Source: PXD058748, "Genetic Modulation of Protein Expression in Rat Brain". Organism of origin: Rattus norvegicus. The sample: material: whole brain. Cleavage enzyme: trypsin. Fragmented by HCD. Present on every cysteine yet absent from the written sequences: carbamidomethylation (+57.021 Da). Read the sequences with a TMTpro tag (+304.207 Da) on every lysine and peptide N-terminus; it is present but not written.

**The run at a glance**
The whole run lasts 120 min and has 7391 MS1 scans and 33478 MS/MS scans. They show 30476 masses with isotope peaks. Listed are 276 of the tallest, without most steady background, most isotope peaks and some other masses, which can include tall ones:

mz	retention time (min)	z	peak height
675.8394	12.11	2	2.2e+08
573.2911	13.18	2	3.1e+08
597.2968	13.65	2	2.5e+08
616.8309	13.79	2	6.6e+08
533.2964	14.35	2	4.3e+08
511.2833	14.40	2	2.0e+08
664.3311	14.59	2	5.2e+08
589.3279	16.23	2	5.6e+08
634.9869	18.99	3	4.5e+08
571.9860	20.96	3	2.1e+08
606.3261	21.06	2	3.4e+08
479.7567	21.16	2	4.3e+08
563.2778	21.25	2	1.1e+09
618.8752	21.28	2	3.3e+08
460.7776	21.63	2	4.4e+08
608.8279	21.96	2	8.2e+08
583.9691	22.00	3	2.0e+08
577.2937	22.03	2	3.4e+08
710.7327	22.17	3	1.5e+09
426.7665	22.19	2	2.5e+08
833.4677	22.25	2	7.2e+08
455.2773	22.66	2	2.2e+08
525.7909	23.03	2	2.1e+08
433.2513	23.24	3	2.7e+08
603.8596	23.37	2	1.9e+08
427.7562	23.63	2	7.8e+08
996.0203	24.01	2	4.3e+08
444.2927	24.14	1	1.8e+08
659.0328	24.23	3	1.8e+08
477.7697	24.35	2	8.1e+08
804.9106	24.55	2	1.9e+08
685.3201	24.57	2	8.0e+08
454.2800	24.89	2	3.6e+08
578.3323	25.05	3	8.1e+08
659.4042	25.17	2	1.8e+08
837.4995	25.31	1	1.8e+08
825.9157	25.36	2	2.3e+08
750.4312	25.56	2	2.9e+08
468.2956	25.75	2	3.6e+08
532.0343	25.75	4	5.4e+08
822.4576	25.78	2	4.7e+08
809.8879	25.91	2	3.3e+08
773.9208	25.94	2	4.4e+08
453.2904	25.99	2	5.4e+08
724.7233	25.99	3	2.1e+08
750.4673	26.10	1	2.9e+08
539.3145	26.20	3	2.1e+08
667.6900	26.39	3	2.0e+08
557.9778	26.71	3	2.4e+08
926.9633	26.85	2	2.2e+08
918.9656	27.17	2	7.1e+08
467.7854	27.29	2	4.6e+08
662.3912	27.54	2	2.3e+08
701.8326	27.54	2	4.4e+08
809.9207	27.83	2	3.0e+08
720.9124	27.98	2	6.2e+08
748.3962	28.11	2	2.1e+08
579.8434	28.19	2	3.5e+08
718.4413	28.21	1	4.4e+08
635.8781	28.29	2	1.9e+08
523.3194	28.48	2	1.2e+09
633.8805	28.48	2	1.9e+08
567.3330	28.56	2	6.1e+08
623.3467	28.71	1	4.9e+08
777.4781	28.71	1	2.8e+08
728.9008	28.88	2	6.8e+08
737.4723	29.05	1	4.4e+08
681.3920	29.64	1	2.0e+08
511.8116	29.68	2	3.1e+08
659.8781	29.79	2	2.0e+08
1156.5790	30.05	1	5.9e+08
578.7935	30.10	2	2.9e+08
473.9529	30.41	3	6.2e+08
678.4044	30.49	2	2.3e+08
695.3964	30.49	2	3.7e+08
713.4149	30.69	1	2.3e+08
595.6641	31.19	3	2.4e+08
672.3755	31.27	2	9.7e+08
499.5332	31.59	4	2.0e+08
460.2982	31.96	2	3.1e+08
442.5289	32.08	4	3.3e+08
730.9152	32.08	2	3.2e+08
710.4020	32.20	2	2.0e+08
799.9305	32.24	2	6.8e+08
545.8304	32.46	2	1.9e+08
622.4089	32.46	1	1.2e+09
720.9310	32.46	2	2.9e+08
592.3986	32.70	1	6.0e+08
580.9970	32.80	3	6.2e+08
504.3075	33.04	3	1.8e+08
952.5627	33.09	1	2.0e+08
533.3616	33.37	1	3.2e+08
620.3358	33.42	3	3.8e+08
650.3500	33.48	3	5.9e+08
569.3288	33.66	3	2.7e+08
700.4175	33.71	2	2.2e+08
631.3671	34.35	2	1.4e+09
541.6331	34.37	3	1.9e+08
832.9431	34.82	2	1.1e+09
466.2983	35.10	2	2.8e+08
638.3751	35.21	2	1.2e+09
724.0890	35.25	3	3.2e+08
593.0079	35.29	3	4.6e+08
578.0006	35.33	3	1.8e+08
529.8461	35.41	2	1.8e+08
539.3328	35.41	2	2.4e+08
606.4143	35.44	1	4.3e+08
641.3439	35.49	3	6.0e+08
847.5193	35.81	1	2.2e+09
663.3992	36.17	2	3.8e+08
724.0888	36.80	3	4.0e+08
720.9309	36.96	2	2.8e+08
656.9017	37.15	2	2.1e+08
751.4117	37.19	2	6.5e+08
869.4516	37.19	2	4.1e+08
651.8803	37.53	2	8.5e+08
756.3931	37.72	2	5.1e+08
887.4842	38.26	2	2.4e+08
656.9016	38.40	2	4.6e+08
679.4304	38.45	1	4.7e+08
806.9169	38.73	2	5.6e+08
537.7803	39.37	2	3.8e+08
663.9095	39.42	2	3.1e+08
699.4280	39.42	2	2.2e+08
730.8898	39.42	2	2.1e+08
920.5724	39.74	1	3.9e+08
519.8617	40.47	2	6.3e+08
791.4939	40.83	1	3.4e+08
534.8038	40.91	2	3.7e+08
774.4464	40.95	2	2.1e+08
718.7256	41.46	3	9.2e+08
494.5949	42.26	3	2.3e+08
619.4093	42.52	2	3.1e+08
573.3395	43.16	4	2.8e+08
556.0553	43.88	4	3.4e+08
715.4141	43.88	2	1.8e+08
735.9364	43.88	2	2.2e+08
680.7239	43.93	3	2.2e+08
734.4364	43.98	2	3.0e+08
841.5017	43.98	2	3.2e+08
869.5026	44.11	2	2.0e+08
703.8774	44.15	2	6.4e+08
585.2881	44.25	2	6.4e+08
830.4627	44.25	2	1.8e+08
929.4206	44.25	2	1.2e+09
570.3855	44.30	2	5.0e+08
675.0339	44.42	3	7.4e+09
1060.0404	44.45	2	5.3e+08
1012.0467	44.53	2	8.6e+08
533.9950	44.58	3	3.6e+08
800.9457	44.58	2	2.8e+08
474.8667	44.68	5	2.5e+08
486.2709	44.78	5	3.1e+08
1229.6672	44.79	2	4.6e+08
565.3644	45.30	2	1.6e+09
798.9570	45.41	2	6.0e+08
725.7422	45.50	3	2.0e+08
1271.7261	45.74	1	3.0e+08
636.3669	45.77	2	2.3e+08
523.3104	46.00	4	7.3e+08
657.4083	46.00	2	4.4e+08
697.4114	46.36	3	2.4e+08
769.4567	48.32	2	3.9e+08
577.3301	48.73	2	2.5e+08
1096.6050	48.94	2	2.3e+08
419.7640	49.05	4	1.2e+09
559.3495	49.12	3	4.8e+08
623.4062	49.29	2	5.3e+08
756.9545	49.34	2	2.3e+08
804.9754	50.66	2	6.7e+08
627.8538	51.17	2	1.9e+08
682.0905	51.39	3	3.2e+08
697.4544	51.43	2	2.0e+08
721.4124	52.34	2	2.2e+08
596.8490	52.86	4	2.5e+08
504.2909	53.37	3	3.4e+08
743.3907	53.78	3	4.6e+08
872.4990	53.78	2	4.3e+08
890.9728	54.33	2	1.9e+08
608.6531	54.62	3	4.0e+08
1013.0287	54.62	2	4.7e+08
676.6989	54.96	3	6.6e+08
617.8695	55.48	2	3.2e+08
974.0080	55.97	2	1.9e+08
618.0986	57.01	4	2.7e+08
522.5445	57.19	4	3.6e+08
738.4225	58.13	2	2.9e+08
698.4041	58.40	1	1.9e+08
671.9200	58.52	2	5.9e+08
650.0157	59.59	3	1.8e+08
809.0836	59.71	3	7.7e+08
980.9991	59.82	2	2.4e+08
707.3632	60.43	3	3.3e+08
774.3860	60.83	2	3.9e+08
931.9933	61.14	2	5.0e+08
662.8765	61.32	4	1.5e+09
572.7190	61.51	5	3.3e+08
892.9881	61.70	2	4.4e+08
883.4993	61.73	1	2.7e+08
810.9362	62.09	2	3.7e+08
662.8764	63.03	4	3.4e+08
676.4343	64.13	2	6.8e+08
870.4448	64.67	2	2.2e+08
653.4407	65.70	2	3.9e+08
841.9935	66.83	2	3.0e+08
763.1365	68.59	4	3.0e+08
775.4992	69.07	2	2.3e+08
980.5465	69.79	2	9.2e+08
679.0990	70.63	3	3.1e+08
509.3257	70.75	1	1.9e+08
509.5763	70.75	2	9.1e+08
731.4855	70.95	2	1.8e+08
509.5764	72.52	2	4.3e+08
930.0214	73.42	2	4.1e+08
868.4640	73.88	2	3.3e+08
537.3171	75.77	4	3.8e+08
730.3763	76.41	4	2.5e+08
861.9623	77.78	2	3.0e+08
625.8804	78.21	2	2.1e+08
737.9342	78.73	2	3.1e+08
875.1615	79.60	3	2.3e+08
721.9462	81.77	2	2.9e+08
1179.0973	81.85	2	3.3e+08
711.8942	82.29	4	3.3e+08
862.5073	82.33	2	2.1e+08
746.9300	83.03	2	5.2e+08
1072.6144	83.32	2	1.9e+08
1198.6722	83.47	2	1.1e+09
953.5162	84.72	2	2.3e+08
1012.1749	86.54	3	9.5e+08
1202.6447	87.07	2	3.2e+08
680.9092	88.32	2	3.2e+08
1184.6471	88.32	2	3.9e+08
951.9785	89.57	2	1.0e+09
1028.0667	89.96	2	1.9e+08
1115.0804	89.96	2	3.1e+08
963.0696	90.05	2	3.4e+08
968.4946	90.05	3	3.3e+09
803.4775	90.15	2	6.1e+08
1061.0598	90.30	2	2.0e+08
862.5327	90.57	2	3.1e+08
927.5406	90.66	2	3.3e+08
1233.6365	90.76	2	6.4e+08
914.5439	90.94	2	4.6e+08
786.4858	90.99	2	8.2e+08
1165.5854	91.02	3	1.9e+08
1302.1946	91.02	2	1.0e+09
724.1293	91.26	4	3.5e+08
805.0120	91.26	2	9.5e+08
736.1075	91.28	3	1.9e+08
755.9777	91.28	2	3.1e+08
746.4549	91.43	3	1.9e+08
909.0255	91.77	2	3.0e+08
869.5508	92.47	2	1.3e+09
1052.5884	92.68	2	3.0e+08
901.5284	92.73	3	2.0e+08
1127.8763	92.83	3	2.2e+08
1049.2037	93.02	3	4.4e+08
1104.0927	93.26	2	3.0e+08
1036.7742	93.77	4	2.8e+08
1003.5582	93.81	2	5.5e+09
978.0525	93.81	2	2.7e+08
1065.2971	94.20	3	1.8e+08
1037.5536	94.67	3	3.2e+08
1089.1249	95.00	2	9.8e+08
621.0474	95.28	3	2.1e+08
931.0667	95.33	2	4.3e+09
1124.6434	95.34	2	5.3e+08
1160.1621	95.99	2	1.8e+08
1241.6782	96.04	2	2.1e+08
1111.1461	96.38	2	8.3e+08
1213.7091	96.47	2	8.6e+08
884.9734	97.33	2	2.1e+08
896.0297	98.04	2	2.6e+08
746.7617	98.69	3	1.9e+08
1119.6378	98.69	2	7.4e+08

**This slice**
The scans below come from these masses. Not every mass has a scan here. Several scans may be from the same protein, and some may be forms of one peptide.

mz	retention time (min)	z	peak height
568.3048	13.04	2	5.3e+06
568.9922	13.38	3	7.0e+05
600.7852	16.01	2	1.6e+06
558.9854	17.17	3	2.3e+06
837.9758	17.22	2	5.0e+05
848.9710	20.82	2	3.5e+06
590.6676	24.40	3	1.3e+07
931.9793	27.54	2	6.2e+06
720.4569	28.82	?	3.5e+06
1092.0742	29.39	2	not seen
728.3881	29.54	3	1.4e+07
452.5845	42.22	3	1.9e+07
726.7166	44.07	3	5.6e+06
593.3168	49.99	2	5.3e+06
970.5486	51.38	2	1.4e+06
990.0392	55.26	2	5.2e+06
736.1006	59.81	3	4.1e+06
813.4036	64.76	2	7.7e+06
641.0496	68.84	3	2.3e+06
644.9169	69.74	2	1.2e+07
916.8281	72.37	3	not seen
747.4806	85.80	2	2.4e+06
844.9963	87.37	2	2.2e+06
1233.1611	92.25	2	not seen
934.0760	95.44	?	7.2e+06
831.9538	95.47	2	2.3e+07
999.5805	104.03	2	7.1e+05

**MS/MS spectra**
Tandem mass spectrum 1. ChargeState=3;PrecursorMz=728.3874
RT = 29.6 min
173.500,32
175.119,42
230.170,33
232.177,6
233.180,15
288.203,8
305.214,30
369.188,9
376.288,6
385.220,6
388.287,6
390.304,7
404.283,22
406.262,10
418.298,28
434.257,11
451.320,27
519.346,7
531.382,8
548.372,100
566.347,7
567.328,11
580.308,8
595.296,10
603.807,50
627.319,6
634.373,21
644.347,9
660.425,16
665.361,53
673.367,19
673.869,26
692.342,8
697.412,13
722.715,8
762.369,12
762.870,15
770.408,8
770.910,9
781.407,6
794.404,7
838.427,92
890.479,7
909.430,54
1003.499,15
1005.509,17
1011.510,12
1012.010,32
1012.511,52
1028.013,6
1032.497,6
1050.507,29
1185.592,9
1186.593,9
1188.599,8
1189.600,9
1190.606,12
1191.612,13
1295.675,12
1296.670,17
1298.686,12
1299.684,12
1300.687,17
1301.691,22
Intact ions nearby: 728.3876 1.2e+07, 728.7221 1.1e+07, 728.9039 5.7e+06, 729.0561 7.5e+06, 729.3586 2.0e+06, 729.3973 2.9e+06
Annotated peaks:
175.119  y1
288.203  y2
644.347  y5
781.407  y6
838.427  y7
1050.507  y9
603.807  y10++
762.369  y13++
418.298  b1
531.382  b2
660.425  b3
567.328  b7++
673.367  b9++
770.408  b11++
385.220  y3-NH3
627.319  y5-NH3
1032.497  y9-H2O
1188.599  y10-H2O
595.296  y10-NH3++
390.304  a1
722.715  parent-NH3+++
369.188  int. DRP
305.214  tag ion
673.869  b9++ isotope
762.870  y13++ isotope
770.910  b11++ isotope
1189.600  y10-H2O isotope
1190.606  y10-H2O 2nd isotope
1191.612  y10-H2O 3rd isotope
Ranking: {"LLETTDRPDGHQNNLR": 0.99}
Protein: Importin subunit beta-1 (Kpnb1, P52296)

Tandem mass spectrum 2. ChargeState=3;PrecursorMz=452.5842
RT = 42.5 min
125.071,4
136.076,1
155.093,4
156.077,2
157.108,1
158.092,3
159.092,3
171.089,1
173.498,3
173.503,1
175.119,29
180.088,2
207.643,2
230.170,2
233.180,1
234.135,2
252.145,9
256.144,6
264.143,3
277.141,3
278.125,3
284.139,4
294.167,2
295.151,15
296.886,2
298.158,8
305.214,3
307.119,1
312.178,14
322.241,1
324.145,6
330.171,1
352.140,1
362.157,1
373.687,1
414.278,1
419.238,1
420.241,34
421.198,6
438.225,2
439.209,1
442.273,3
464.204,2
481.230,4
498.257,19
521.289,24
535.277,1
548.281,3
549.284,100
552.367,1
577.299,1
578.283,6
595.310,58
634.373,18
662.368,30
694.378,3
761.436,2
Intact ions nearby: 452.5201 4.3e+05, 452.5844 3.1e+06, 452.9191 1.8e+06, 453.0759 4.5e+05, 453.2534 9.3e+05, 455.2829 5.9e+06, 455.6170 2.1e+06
Annotated peaks:
175.119  y1
312.178  y2
498.257  y3
595.310  y4
298.158  y4++
694.378  y5
420.241  b1
549.284  b2
662.368  b3
761.436  b4
157.108  y1-H2O
158.092  y1-NH3
294.167  y2-H2O
295.151  y2-NH3
481.230  y3-NH3
577.299  y4-H2O
578.283  y4-NH3
521.289  a2
634.373  a3
256.144  int. PW-CO
284.139  int. PW
324.145  int. WH
421.198  int. PWH
159.092  imm. W
305.214  tag ion
Ranking: {"DEIVPWHR": 0.99}
Protein: Palmitoyl-protein thioesterase ABHD10, mitochondrial (Abhd10, Q5I0K5)

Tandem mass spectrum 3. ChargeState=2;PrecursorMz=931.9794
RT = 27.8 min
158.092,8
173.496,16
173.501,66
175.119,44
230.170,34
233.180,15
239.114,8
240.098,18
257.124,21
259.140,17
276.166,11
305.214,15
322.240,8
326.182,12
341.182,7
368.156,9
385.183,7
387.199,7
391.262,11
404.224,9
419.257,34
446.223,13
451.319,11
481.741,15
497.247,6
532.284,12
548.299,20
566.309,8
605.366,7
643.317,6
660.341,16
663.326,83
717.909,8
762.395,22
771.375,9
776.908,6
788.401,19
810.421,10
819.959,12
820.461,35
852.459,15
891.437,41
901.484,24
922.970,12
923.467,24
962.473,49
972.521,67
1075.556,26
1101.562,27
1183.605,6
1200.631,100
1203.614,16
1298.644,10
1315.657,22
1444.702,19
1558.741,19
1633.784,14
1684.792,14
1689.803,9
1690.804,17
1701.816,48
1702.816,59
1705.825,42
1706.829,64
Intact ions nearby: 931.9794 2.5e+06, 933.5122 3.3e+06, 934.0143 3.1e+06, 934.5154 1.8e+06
Annotated peaks:
175.119  y1
276.166  y2
404.224  y3
532.284  y4
660.341  y5
788.401  y6
901.484  y7
972.521  y8
1101.562  y9
1200.631  y10
1315.657  y11
1444.702  y12
419.257  b1
548.299  b2
663.326  b3
762.395  b4
891.437  b5
962.473  b6
1075.556  b7
1203.614  b8
158.092  y1-NH3
259.140  y2-NH3
387.199  y3-NH3
643.317  y5-NH3
771.375  y6-NH3
1183.605  y10-NH3
391.262  a1
922.970  parent-H2O++
923.467  parent-NH3++
257.124  int. QQ
385.183  int. QQQ
305.214  tag ion
Ranking: {"NEDVEALQQQQTR": 0.99}
Protein: RILP-like protein 1 (Rilpl1, D3ZUQ0)

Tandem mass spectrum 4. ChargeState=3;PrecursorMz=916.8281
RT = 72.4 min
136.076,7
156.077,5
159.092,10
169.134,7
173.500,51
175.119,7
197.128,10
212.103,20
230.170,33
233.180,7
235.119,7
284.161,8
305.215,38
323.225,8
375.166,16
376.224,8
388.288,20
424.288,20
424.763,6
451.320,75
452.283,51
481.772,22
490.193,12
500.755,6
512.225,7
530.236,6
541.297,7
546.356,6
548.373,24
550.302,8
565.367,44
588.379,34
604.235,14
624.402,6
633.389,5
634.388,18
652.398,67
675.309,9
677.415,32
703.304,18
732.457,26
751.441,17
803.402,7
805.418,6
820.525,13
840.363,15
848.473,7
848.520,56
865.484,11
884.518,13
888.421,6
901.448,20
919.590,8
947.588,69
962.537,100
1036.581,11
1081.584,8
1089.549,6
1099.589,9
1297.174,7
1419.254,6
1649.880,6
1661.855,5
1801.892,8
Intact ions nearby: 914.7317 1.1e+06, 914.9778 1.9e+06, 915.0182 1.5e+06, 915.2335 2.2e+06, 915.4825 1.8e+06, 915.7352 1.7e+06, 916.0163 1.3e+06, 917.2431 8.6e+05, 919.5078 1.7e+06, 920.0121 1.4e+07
Annotated peaks:
451.320  y1
588.379  y2
751.441  y3
376.224  y3++
865.484  y4
962.537  y5
481.772  y5++
1099.589  y6
550.302  y6++
1801.892  y12
901.448  y12++
452.283  b1
565.367  b2
652.398  b3
848.520  b5
947.588  b6
1649.880  b12
634.388  b3-H2O
424.288  a1
624.402  a3
820.525  a5
919.590  a6
169.134  int. PV-CO
197.128  int. PV
212.103  int. PN
235.119  int. HP
284.161  int. SPV
375.166  int. PNY
490.193  int. PNYD
512.225  int. HPNY
604.235  int. PNYDN
703.304  int. PNYDNV
136.076  imm. Y
305.215  tag ion
Ranking: {"FLSPVVPNYDNVHPNYHK": 0.99}
Protein: Eukaryotic translation initiation factor 3 subunit L (Eif3l, A0A8I5ZLD0)

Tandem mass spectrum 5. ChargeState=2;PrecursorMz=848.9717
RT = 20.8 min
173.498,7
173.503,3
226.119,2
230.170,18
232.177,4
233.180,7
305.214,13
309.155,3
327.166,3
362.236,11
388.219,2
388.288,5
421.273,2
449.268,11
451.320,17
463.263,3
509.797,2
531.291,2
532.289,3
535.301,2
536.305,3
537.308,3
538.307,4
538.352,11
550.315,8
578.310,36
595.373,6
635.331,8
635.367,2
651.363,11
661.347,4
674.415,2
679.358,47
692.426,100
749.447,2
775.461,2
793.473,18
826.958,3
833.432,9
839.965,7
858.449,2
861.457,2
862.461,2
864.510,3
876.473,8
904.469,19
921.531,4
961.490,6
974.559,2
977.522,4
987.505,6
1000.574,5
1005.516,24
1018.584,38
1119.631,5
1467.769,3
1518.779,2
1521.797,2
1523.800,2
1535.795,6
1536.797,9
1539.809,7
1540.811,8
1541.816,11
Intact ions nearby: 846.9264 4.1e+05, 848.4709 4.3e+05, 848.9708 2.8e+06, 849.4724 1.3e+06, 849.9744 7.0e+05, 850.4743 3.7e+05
Annotated peaks:
451.320  y1
538.352  y2
595.373  y3
692.426  y4
793.473  y5
864.510  y6
921.531  y7
1018.584  y8
509.797  y8++
1119.631  y9
362.236  b1
449.268  b2
578.310  b3
679.358  b4
833.432  b6
904.469  b7
1005.516  b8
674.415  y4-H2O
775.461  y5-H2O
1000.574  y8-H2O
661.347  b4-H2O
987.505  b8-H2O
421.273  a2
550.315  a3
651.363  a4
876.473  a7
977.522  a8
839.965  parent-H2O++
226.119  int. PGA
327.166  int. TPGA
305.214  tag ion
Ranking: {"GSETPGATPGSK": 0.99}
Protein: Splicing factor 3B subunit 1 (Sf3b1, G3V7T6)

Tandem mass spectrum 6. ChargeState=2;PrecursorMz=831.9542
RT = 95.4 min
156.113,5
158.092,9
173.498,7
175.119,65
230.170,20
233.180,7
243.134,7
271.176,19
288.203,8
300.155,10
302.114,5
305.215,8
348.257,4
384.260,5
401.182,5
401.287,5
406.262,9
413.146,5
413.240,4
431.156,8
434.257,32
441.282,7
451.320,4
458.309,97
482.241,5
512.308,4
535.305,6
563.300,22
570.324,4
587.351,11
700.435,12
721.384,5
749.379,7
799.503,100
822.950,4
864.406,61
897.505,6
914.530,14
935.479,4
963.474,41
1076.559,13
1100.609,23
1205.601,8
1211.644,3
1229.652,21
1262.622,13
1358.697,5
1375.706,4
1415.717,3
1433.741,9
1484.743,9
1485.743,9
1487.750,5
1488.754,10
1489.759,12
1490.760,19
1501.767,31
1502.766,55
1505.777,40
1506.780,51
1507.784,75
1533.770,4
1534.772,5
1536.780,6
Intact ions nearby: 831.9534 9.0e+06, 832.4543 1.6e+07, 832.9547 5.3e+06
Annotated peaks:
175.119  y1
288.203  y2
401.287  y3
458.309  y4
587.351  y5
700.435  y6
799.503  y7
914.530  y8
1100.609  y9
1229.652  y10
434.257  b1
563.300  b2
749.379  b3
864.406  b4
963.474  b5
1076.559  b6
1205.601  b7
1262.622  b8
1375.706  b9
158.092  y1-NH3
271.176  y2-NH3
384.260  y3-NH3
441.282  y4-NH3
570.324  y5-NH3
897.505  y8-NH3
1211.644  y10-H2O
406.262  a1
535.305  a2
721.384  a3
935.479  a5
822.950  parent-H2O++
243.134  int. IE
300.155  int. IEG
302.114  int. WD
401.182  int. WDV
413.146  int. EWD-H2O
413.240  int. IEGL
431.156  int. EWD
305.215  tag ion
Ranking: {"EEWDVIEGLIR": 0.99}
Protein: 2,4-dienoyl-CoA reductase [(3E)-enoyl-CoA-producing], mitochondrial (Decr1, Q64591)

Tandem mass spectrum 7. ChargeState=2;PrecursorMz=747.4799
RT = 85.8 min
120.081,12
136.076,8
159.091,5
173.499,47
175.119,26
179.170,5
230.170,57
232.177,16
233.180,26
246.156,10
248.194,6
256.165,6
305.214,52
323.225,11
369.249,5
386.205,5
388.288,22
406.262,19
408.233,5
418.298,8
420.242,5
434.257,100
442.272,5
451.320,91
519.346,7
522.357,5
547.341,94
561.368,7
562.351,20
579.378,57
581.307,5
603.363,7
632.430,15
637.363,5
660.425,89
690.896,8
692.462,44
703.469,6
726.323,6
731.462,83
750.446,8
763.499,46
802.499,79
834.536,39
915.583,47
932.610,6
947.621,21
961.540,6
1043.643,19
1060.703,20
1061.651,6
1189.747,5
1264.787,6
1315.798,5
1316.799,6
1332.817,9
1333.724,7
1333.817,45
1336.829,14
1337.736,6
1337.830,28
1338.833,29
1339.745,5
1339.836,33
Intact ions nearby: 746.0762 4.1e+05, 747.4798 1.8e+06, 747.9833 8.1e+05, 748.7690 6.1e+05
Annotated peaks:
451.320  y1
579.378  y2
692.462  y3
763.499  y4
834.536  y5
947.621  y6
1060.703  y7
434.257  b1
547.341  b2
660.425  b3
731.462  b4
802.499  b5
915.583  b6
1043.643  b7
561.368  y2-H2O
562.351  y2-NH3
406.262  a1
519.346  a2
632.430  a3
703.469  a4
256.165  int. LAA
369.249  int. LLAA
305.214  tag ion
Ranking: {"ELLAALQK": 0.99}
Protein: Calcium homeostasis endoplasmic reticulum protein (Cherp, D3ZAX5)

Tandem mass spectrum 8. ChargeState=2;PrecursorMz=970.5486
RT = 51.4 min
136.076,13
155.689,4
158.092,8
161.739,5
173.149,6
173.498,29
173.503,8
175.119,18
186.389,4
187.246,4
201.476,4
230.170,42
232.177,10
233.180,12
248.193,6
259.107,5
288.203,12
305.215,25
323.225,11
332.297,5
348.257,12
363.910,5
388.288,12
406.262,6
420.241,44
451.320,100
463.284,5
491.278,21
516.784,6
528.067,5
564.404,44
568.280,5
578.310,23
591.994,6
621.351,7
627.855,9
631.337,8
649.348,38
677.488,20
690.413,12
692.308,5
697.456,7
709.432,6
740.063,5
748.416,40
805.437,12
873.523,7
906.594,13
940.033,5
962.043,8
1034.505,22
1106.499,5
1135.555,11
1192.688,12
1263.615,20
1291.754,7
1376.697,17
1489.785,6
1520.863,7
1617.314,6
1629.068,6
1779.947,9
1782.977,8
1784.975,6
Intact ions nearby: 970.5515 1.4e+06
Annotated peaks:
451.320  y1
564.404  y2
677.488  y3
906.594  y5
1192.688  y8
1291.754  y9
1520.863  y12
420.241  b1
491.278  b2
578.310  b3
649.348  b4
748.416  b5
805.437  b6
1034.505  b8
1135.555  b9
1263.615  b10
1376.697  b11
1489.785  b12
631.337  b4-H2O
463.284  a2
621.351  a4
962.043  parent-NH3++
305.215  tag ion
Ranking: {"DASAVGNDTQLIK": 0.99}
Protein: Telomerase-binding protein EST1A (Smg6, A6HGP2)

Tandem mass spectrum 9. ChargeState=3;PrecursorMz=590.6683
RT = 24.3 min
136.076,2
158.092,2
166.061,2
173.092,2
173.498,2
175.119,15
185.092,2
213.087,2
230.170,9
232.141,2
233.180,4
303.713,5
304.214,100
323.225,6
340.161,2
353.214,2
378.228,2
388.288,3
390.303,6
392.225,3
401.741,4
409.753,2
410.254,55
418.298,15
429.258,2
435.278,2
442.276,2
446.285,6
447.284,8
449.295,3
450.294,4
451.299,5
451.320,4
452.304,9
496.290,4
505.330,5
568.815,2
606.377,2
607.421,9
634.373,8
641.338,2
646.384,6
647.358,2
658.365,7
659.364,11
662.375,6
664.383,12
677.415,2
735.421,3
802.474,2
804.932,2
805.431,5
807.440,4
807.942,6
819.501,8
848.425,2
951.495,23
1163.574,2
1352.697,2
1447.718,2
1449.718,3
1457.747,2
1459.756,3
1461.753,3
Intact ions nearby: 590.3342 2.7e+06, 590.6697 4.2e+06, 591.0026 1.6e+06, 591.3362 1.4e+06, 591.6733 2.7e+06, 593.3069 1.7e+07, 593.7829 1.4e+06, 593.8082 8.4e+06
Annotated peaks:
175.119  y1
607.421  y2
304.214  y2++
819.501  y4
410.254  y4++
568.815  y7++
1352.697  y9
418.298  b1
505.330  b2
634.373  b3
735.421  b4
951.495  b6
1163.574  b8
158.092  y1-NH3
353.214  y3-NH3++
802.474  y4-NH3
401.741  y4-NH3++
390.303  a1
606.377  a3
185.092  int. DP-CO
213.087  int. DP
Ranking: {"LSETTDPDKR": 0.99}
Protein: Cysteine--tRNA ligase, cytoplasmic (Cars1, A6HYC6)

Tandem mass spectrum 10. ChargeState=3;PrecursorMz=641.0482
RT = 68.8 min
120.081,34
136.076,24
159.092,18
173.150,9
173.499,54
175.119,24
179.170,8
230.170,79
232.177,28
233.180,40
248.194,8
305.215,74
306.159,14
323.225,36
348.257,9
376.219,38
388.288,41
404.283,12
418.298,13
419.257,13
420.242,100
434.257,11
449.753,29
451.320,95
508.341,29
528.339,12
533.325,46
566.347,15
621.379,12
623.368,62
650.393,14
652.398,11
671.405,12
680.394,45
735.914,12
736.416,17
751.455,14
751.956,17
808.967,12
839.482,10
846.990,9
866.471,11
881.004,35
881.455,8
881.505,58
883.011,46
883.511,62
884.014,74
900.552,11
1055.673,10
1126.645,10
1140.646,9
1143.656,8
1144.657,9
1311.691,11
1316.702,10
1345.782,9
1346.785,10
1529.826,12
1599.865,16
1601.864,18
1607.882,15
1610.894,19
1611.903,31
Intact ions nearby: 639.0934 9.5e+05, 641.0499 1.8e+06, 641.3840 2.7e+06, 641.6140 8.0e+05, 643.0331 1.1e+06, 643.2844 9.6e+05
Annotated peaks:
451.320  y1
566.347  y2
623.368  y3
1055.673  y4
528.339  y4++
621.379  y5++
751.455  y7++
420.242  b1
533.325  b2
680.394  b3
866.471  b4
735.914  b7++
652.398  a3
120.081  imm. F
159.092  imm. W
305.215  tag ion
736.416  b7++ isotope
751.956  y7++ isotope
Ranking: {"DLFWKGDK": 0.99}
Protein: Serotransferrin (Tf, P12346)

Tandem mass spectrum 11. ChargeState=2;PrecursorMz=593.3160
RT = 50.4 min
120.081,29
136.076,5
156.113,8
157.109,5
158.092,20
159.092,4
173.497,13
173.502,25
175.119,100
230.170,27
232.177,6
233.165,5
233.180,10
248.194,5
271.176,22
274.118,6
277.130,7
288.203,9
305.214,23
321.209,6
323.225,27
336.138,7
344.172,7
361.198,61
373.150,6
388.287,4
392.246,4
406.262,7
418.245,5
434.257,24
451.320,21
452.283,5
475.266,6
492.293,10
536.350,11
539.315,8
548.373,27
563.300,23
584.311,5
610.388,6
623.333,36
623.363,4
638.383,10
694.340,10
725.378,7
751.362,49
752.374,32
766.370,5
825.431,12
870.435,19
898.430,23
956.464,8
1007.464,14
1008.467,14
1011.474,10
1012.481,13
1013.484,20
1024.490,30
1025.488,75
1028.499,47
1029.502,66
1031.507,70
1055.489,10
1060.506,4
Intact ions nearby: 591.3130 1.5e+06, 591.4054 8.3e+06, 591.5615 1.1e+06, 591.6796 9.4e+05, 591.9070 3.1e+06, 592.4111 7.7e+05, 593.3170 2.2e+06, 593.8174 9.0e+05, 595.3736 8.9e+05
Annotated peaks:
175.119  y1
288.203  y2
492.293  y4
623.333  y5
752.374  y6
434.257  b1
563.300  b2
694.340  b3
751.362  b4
898.430  b5
157.109  y1-H2O
158.092  y1-NH3
271.176  y2-NH3
418.245  y3-NH3
475.266  y4-NH3
406.262  a1
870.435  a5
584.311  parent-H2O++
336.138  int. MGF
120.081  imm. F
305.214  tag ion
Ranking: {"EEMGFLR": 0.98}
Protein: MAGUK p55 subfamily member 3 (Mpp3, O88954) (or a close relative)

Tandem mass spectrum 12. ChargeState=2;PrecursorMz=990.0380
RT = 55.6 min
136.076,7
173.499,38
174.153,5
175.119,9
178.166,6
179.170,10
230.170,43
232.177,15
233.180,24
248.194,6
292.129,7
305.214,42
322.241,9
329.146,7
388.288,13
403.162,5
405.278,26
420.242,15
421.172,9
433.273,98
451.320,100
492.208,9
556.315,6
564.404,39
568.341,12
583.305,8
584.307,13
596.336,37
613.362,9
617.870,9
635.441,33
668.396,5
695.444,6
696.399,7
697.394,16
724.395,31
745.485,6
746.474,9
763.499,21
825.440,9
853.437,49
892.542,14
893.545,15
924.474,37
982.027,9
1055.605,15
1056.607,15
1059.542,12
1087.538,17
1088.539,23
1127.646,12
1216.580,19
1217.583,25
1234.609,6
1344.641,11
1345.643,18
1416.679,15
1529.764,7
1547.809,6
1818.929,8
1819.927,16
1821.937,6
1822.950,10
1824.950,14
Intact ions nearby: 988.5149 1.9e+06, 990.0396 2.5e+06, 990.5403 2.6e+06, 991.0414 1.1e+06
Annotated peaks:
451.320  y1
564.404  y2
635.441  y3
763.499  y4
892.542  y5
1055.605  y6
433.273  b1
596.336  b2
724.395  b3
853.437  b4
924.474  b5
1087.538  b6
1216.580  b7
1344.641  b8
745.485  y4-H2O
746.474  y4-NH3
405.278  a1
568.341  a2
696.399  a3
825.440  a4
1059.542  a6
292.129  int. YQ
329.146  int. QEA
403.162  int. YQE-H2O
421.172  int. YQE
492.208  int. YQEA
136.076  imm. Y
305.214  tag ion
893.545  y5 isotope
1056.607  y6 isotope
1088.539  b6 isotope
1217.583  b7 isotope
Ranking: {"QYQEAYEQALK": 0.99}
Protein: Annexin A3 (Anxa3, P14669)

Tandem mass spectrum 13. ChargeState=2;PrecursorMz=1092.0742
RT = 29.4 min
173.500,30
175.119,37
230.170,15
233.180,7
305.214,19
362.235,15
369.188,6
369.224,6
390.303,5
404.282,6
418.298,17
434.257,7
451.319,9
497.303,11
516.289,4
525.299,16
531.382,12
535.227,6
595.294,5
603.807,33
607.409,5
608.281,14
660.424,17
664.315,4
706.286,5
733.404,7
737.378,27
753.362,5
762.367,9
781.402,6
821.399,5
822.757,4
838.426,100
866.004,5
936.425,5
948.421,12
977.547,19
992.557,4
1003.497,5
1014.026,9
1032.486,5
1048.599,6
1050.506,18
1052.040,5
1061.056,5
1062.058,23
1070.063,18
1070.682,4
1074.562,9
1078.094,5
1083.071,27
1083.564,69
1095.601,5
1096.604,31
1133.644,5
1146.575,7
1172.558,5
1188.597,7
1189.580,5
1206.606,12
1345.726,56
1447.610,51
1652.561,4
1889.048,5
The same neutral mass as scan 1, at another charge and at about the same time. Recurring here: scan 1's b2, b3, y1, y6, y7, y9, y10++ and y13++.
Annotated peaks:
175.119  y1
516.289  y4
781.402  y6
838.426  y7
1050.506  y9
1206.606  y10
603.807  y10++
762.367  y13++
418.298  b1
531.382  b2
660.424  b3
977.547  b6
1133.644  b7
1345.726  b9
821.399  y7-NH3
936.425  y8-NH3
1032.486  y9-H2O
1188.597  y10-H2O
1189.580  y10-NH3
595.294  y10-NH3++
753.362  y13-H2O++
390.303  a1
1083.071  parent-H2O++
1083.564  parent-NH3++
369.188  int. DRP
535.227  int. PDGHQ
305.214  tag ion
Ranking: {"LLETTDRPDGHQNNLR": 0.99}
Protein: Importin subunit beta-1 (Kpnb1, P52296)

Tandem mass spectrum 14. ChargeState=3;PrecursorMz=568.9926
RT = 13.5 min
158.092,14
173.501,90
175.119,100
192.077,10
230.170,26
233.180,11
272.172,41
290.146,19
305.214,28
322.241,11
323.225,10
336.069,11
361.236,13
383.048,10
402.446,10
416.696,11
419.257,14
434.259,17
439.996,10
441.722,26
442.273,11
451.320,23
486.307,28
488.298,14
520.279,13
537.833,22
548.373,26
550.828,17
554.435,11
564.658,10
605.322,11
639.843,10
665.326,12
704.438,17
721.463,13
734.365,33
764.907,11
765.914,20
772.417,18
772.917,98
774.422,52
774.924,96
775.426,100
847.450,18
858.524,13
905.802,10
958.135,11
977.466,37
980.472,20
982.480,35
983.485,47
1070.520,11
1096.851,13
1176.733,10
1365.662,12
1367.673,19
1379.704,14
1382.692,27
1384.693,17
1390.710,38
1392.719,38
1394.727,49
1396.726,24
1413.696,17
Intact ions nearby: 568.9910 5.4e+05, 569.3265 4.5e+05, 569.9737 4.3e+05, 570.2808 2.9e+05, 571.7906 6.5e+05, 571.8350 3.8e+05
Annotated peaks:
175.119  y1
721.463  y4
361.236  y4++
858.524  y5
486.307  y6++
550.828  y7++
419.257  b1
605.322  b3
734.365  b4
847.450  b5
158.092  y1-NH3
704.438  y4-NH3
305.214  tag ion
Ranking: {"NGEELHGGKR": 0.99}
Protein: Vacuolar protein sorting-associated protein 35 (Vps35, A0A8I6AI89)

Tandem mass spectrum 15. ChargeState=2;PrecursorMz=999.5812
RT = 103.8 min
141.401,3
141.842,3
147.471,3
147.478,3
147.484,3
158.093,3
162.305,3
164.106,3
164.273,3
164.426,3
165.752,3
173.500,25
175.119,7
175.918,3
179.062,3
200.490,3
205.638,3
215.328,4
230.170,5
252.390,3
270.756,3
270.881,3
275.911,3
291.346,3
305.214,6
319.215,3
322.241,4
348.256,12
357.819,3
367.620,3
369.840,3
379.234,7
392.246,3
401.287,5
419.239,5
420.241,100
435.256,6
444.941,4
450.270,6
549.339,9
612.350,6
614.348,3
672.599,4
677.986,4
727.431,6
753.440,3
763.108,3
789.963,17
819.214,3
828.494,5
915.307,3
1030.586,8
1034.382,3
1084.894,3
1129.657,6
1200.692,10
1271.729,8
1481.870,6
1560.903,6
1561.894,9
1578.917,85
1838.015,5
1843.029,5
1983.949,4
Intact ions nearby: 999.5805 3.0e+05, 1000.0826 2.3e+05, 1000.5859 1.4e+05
Annotated peaks:
175.119  y1
401.287  y3
828.494  y7
1030.586  y9
1129.657  y10
1200.692  y11
1271.729  y12
1481.870  y14
1578.917  y15
789.963  y15++
420.241  b1
614.348  b3
727.431  b4
158.093  y1-NH3
1560.903  y15-H2O
1561.894  y15-NH3
392.246  a1
379.234  int. PPLA
450.270  int. PPLAA
549.339  int. PPLAAV
305.214  tag ion
Ranking: {"DPPLAAVTTAVQELLR": 0.99}
Protein: SKI2 subunit of superkiller complex (Skic2, A0ABK0KVJ4)

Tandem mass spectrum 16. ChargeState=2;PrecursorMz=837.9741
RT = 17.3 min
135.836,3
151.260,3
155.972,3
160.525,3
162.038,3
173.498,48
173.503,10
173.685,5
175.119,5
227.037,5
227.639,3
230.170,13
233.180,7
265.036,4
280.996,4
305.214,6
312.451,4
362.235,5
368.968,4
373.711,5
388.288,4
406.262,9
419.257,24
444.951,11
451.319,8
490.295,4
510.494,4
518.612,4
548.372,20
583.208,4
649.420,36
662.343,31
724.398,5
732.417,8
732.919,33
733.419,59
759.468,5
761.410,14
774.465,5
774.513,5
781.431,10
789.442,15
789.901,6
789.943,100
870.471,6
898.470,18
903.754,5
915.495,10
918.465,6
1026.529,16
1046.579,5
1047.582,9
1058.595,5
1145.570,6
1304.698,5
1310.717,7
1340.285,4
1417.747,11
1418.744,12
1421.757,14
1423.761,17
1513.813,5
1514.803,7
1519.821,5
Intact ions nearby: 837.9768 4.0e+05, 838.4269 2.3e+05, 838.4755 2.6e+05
Annotated peaks:
451.319  y1
649.420  y3
362.235  b1
419.257  b2
490.295  b3
662.343  b5
761.410  b6
898.470  b7
1026.529  b8
759.468  y4-H2O
733.419  a6
870.471  a7
305.214  tag ion
Ranking: {"GGAGDVHQPTK": 0.98}
Protein: Neurexin-2 (Nrxn2, Q63374)

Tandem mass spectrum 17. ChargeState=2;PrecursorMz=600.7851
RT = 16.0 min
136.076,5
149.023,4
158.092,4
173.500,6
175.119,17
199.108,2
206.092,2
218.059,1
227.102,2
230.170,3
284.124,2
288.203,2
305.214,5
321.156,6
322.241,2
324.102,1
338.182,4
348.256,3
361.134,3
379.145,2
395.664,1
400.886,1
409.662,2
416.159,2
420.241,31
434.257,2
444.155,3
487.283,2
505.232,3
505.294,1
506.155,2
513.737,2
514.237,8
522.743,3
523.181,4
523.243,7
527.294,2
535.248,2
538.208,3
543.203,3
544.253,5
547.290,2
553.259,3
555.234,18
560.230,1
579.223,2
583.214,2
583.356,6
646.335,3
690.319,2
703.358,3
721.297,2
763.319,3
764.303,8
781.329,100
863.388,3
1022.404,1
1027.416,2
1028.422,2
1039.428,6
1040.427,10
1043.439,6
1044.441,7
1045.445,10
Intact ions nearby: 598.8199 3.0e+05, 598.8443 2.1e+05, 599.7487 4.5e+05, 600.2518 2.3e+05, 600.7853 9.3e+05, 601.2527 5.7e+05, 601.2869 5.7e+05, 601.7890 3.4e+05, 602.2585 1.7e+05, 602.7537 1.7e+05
Annotated peaks:
175.119  y1
338.182  y2
555.234  y4
781.329  y6
420.241  b1
646.335  b3
703.358  b4
863.388  b5
158.092  y1-NH3
321.156  y2-NH3
538.208  y4-NH3
763.319  y6-H2O
764.303  y6-NH3
199.108  int. PE-CO
218.059  int. GC
227.102  int. PE
284.124  int. PEG
324.102  int. CY
444.155  int. PEGC
136.076  imm. Y
305.214  tag ion
Ranking: {"DPEGCYR": 0.90}
Protein: Cytochrome c oxidase assembly factor 7 (Coa7, A6JYU7)

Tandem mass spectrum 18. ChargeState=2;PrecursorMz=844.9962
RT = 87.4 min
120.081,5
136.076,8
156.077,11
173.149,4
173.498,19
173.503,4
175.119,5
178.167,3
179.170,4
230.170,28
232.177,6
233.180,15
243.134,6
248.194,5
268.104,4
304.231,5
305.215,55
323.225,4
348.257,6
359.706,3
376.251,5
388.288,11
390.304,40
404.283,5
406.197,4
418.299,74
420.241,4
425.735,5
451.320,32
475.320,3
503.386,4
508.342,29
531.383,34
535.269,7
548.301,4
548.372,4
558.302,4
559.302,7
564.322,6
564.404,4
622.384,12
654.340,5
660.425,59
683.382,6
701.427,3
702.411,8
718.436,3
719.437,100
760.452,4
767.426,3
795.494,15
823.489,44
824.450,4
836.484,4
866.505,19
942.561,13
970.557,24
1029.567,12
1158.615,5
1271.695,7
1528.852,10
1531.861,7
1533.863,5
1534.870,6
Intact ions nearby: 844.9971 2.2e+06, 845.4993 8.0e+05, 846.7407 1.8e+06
Annotated peaks:
451.320  y1
508.342  y2
622.384  y3
719.437  y4
866.505  y5
1029.567  y6
1158.615  y7
1271.695  y8
418.299  b1
531.383  b2
660.425  b3
823.489  b4
970.557  b5
701.427  y4-H2O
702.411  y4-NH3
390.304  a1
503.386  a2
795.494  a4
942.561  a5
836.484  parent-NH3++
243.134  int. LE
406.197  int. LEY
120.081  imm. F
136.076  imm. Y
305.215  tag ion
Ranking: {"ILEYFPNGK": 0.99}
Protein: CD48 antigen (Cd48, P10252)

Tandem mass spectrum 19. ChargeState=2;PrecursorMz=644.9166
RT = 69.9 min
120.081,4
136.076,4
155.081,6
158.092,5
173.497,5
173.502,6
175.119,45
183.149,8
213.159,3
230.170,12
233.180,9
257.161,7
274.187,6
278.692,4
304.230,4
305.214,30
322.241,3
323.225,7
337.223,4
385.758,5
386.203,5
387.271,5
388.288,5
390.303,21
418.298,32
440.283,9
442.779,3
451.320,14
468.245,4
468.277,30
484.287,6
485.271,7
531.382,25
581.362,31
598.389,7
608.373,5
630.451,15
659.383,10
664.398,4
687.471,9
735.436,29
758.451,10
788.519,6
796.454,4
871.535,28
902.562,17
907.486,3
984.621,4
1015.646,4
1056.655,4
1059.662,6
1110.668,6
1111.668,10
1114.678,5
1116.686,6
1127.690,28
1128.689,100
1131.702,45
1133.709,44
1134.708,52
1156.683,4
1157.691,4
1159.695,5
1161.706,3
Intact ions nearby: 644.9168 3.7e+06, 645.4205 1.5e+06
Annotated peaks:
175.119  y1
274.187  y2
387.271  y3
659.383  y6
758.451  y7
871.535  y8
418.298  b1
531.382  b2
630.451  b3
687.471  b4
788.519  b5
902.562  b6
1015.646  b7
158.092  y1-NH3
257.161  y2-NH3
484.287  y4-NH3
390.303  a1
386.203  int. GTNL
305.214  tag ion
Ranking: {"ILVGTNLVR": 0.99}
Protein: Vacuolar protein sorting-associated protein 35 (Vps35, A0A8I6AI89)

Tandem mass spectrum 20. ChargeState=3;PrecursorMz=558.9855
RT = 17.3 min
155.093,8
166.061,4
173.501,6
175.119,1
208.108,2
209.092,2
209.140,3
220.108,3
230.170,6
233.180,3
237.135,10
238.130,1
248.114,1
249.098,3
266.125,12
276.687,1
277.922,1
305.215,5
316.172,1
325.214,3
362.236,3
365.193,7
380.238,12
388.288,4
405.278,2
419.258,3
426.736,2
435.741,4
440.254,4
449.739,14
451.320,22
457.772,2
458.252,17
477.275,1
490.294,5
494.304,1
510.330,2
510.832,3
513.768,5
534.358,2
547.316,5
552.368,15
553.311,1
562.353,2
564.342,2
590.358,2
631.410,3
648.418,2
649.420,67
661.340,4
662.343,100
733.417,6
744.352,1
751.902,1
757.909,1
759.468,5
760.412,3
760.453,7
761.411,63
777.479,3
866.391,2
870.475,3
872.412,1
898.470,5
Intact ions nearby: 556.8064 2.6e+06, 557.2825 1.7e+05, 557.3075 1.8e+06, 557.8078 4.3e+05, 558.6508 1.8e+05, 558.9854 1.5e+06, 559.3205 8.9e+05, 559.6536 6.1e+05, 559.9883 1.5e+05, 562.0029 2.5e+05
The same neutral mass as scan 16, at another charge and at about the same time. Shared peaks include that scan's b1, b2, b3, b5, b6, b7, y1 and y3.
Annotated peaks:
451.320  y1
552.368  y2
276.687  y2++
649.420  y3
325.214  y3++
777.479  y4
457.772  y5++
362.236  b1
419.258  b2
490.294  b3
547.316  b4
662.343  b5
761.411  b6
898.470  b7
449.739  b7++
513.768  b8++
534.358  y2-H2O
631.410  y3-H2O
759.468  y4-H2O
760.453  y4-NH3
380.238  y4-H2O++
733.417  a6
870.475  a7
553.311  parent-NH3+++
209.140  int. VH-CO
237.135  int. VH
238.130  int. HQ-CO
266.125  int. HQ
365.193  int. VHQ
305.215  tag ion
Ranking: {"GGAGDVHQPTK": 0.99}
Protein: Neurexin-2 (Nrxn2, Q63374)

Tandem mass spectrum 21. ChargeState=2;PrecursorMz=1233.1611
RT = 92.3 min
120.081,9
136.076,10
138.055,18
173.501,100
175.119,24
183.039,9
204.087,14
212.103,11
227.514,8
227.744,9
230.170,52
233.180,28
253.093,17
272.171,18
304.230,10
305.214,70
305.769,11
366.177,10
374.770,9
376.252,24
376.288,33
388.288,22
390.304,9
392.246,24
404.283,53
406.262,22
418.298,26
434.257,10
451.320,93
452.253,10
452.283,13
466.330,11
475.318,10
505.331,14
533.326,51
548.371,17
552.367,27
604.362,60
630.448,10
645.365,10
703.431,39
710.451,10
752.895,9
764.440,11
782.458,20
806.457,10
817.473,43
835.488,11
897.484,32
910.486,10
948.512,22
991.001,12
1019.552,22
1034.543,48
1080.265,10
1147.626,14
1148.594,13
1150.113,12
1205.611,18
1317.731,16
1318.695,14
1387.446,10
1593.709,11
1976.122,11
Annotated peaks:
451.320  y1
552.367  y2
782.458  y4
897.484  y5
1034.543  y6
1147.626  y7
1317.731  y9
404.283  b1
533.326  b2
604.362  b3
703.431  b4
817.473  b5
948.512  b6
1019.552  b7
1148.594  b8
1205.611  b9
1318.695  b10
764.440  y4-H2O
376.288  a1
505.331  a2
253.093  int. HD
366.177  int. IHD
305.214  tag ion
Ranking: {"VEAVNMAEGIIHDTETK": 0.99}
Protein: Stress-70 protein, mitochondrial (Hspa9, P48721)

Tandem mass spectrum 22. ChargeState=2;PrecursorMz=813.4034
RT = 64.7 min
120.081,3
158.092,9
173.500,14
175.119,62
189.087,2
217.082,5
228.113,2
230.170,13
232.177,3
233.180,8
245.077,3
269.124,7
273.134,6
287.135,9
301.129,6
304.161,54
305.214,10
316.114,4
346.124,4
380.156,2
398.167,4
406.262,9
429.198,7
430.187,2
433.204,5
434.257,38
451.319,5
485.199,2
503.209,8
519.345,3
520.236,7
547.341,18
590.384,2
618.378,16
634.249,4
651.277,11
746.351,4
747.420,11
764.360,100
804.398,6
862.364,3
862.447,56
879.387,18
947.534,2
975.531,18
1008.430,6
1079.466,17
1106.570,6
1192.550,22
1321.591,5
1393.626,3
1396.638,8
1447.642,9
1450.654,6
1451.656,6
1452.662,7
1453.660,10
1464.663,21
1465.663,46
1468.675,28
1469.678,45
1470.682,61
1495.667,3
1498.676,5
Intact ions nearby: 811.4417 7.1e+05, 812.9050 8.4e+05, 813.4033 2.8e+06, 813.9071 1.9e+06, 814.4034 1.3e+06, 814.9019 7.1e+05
Annotated peaks:
175.119  y1
304.161  y2
433.204  y3
520.236  y4
651.277  y5
764.360  y6
879.387  y7
1008.430  y8
1079.466  y9
1192.550  y10
434.257  b1
547.341  b2
618.378  b3
747.420  b4
862.447  b5
975.531  b6
1106.570  b7
158.092  y1-NH3
287.135  y2-NH3
503.209  y4-NH3
634.249  y5-NH3
746.351  y6-H2O
862.364  y7-NH3
406.262  a1
519.345  a2
590.384  a3
947.534  a6
804.398  parent-H2O++
189.087  int. SE-CO
217.082  int. SE
245.077  int. ED
316.114  int. AED
346.124  int. SEE
429.198  int. LAED
305.214  tag ion
Ranking: {"ELAEDIMSEER": 0.99}
Protein: Tetratricopeptide repeat protein 19, mitochondrial (Ttc19, D4A6D7)

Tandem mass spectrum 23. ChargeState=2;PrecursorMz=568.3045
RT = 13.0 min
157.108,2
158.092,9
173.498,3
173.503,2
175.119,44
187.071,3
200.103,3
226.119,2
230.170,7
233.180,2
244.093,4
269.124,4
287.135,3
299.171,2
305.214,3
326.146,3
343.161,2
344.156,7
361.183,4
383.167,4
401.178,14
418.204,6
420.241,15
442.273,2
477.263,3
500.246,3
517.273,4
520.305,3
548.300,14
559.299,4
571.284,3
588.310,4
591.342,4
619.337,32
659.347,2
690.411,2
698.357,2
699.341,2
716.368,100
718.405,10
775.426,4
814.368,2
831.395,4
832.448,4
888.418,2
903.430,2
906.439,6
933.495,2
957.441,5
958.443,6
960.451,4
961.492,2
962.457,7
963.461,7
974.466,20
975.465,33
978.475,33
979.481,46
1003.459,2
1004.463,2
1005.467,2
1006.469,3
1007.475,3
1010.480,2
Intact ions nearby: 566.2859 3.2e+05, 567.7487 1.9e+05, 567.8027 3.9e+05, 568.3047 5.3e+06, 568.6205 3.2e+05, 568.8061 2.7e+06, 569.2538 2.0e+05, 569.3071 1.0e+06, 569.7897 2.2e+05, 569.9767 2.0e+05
Annotated peaks:
175.119  y1
361.183  y3
418.204  y4
517.273  y5
588.310  y6
659.347  y7
716.368  y8
420.241  b1
477.263  b2
548.300  b3
619.337  b4
718.405  b5
775.426  b6
832.448  b7
961.492  b8
157.108  y1-H2O
158.092  y1-NH3
287.135  y2-NH3
344.156  y3-NH3
401.178  y4-NH3
500.246  y5-NH3
571.284  y6-NH3
698.357  y8-H2O
699.341  y8-NH3
520.305  a3
591.342  a4
690.411  a5
933.495  a8
559.299  parent-H2O++
187.071  int. GE
200.103  int. GAA
244.093  int. GGE
299.171  int. GAAV
343.161  int. VGGE
305.214  tag ion
Ranking: {"DGAAVGGER": 0.99}
Protein: XK-related protein 7 (Xkr7, Q5GH56)

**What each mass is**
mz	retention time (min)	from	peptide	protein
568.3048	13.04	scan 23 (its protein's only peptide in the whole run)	DGAAVGGER	Xkr7 (rests on one peptide)
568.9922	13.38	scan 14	NGEELHGGKR	Vps35
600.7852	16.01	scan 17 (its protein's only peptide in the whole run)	DPEGCYR	Coa7 (rests on one peptide)
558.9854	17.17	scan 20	GGAGDVHQPTK	Nrxn2
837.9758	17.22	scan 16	GGAGDVHQPTK	Nrxn2
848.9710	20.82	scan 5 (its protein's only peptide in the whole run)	GSETPGATPGSK	Sf3b1 (rests on one peptide)
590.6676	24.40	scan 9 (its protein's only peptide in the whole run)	LSETTDPDKR	Cars1 (rests on one peptide)
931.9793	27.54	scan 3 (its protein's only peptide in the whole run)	NEDVEALQQQQTR	Rilpl1 (rests on one peptide)
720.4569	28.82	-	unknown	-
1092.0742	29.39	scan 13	LLETTDRPDGHQNNLR	Kpnb1
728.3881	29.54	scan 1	LLETTDRPDGHQNNLR	Kpnb1
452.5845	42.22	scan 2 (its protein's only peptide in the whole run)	DEIVPWHR	Abhd10 (rests on one peptide)
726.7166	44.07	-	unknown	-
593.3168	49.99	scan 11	EEMGFLR	Mpp3 (or a close relative)
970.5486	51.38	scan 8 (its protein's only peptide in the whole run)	DASAVGNDTQLIK	Smg6 (rests on one peptide)
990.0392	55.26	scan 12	QYQEAYEQALK	Anxa3
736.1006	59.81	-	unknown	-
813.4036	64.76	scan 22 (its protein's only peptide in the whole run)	ELAEDIMSEER	Ttc19 (rests on one peptide)
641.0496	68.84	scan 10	DLFWKGDK	Tf
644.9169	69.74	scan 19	ILVGTNLVR	Vps35
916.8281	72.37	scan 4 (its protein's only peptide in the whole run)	FLSPVVPNYDNVHPNYHK	Eif3l (rests on one peptide)
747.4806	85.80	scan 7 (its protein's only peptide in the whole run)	ELLAALQK	Cherp (rests on one peptide)
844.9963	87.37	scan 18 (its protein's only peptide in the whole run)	ILEYFPNGK	Cd48 (rests on one peptide)
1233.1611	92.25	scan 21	VEAVNMAEGIIHDTETK	Hspa9
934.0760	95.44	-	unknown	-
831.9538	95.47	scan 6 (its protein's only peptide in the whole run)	EEWDVIEGLIR	Decr1 (rests on one peptide)
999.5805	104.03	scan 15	DPPLAAVTTAVQELLR	Skic2

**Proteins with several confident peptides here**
- Scans 14 and 19: 2 peptides of Vacuolar protein sorting-associated protein 35 (Vps35, A0A8I6AI89). These scans cover residues 218-226 and 686-695 of its 796 residues.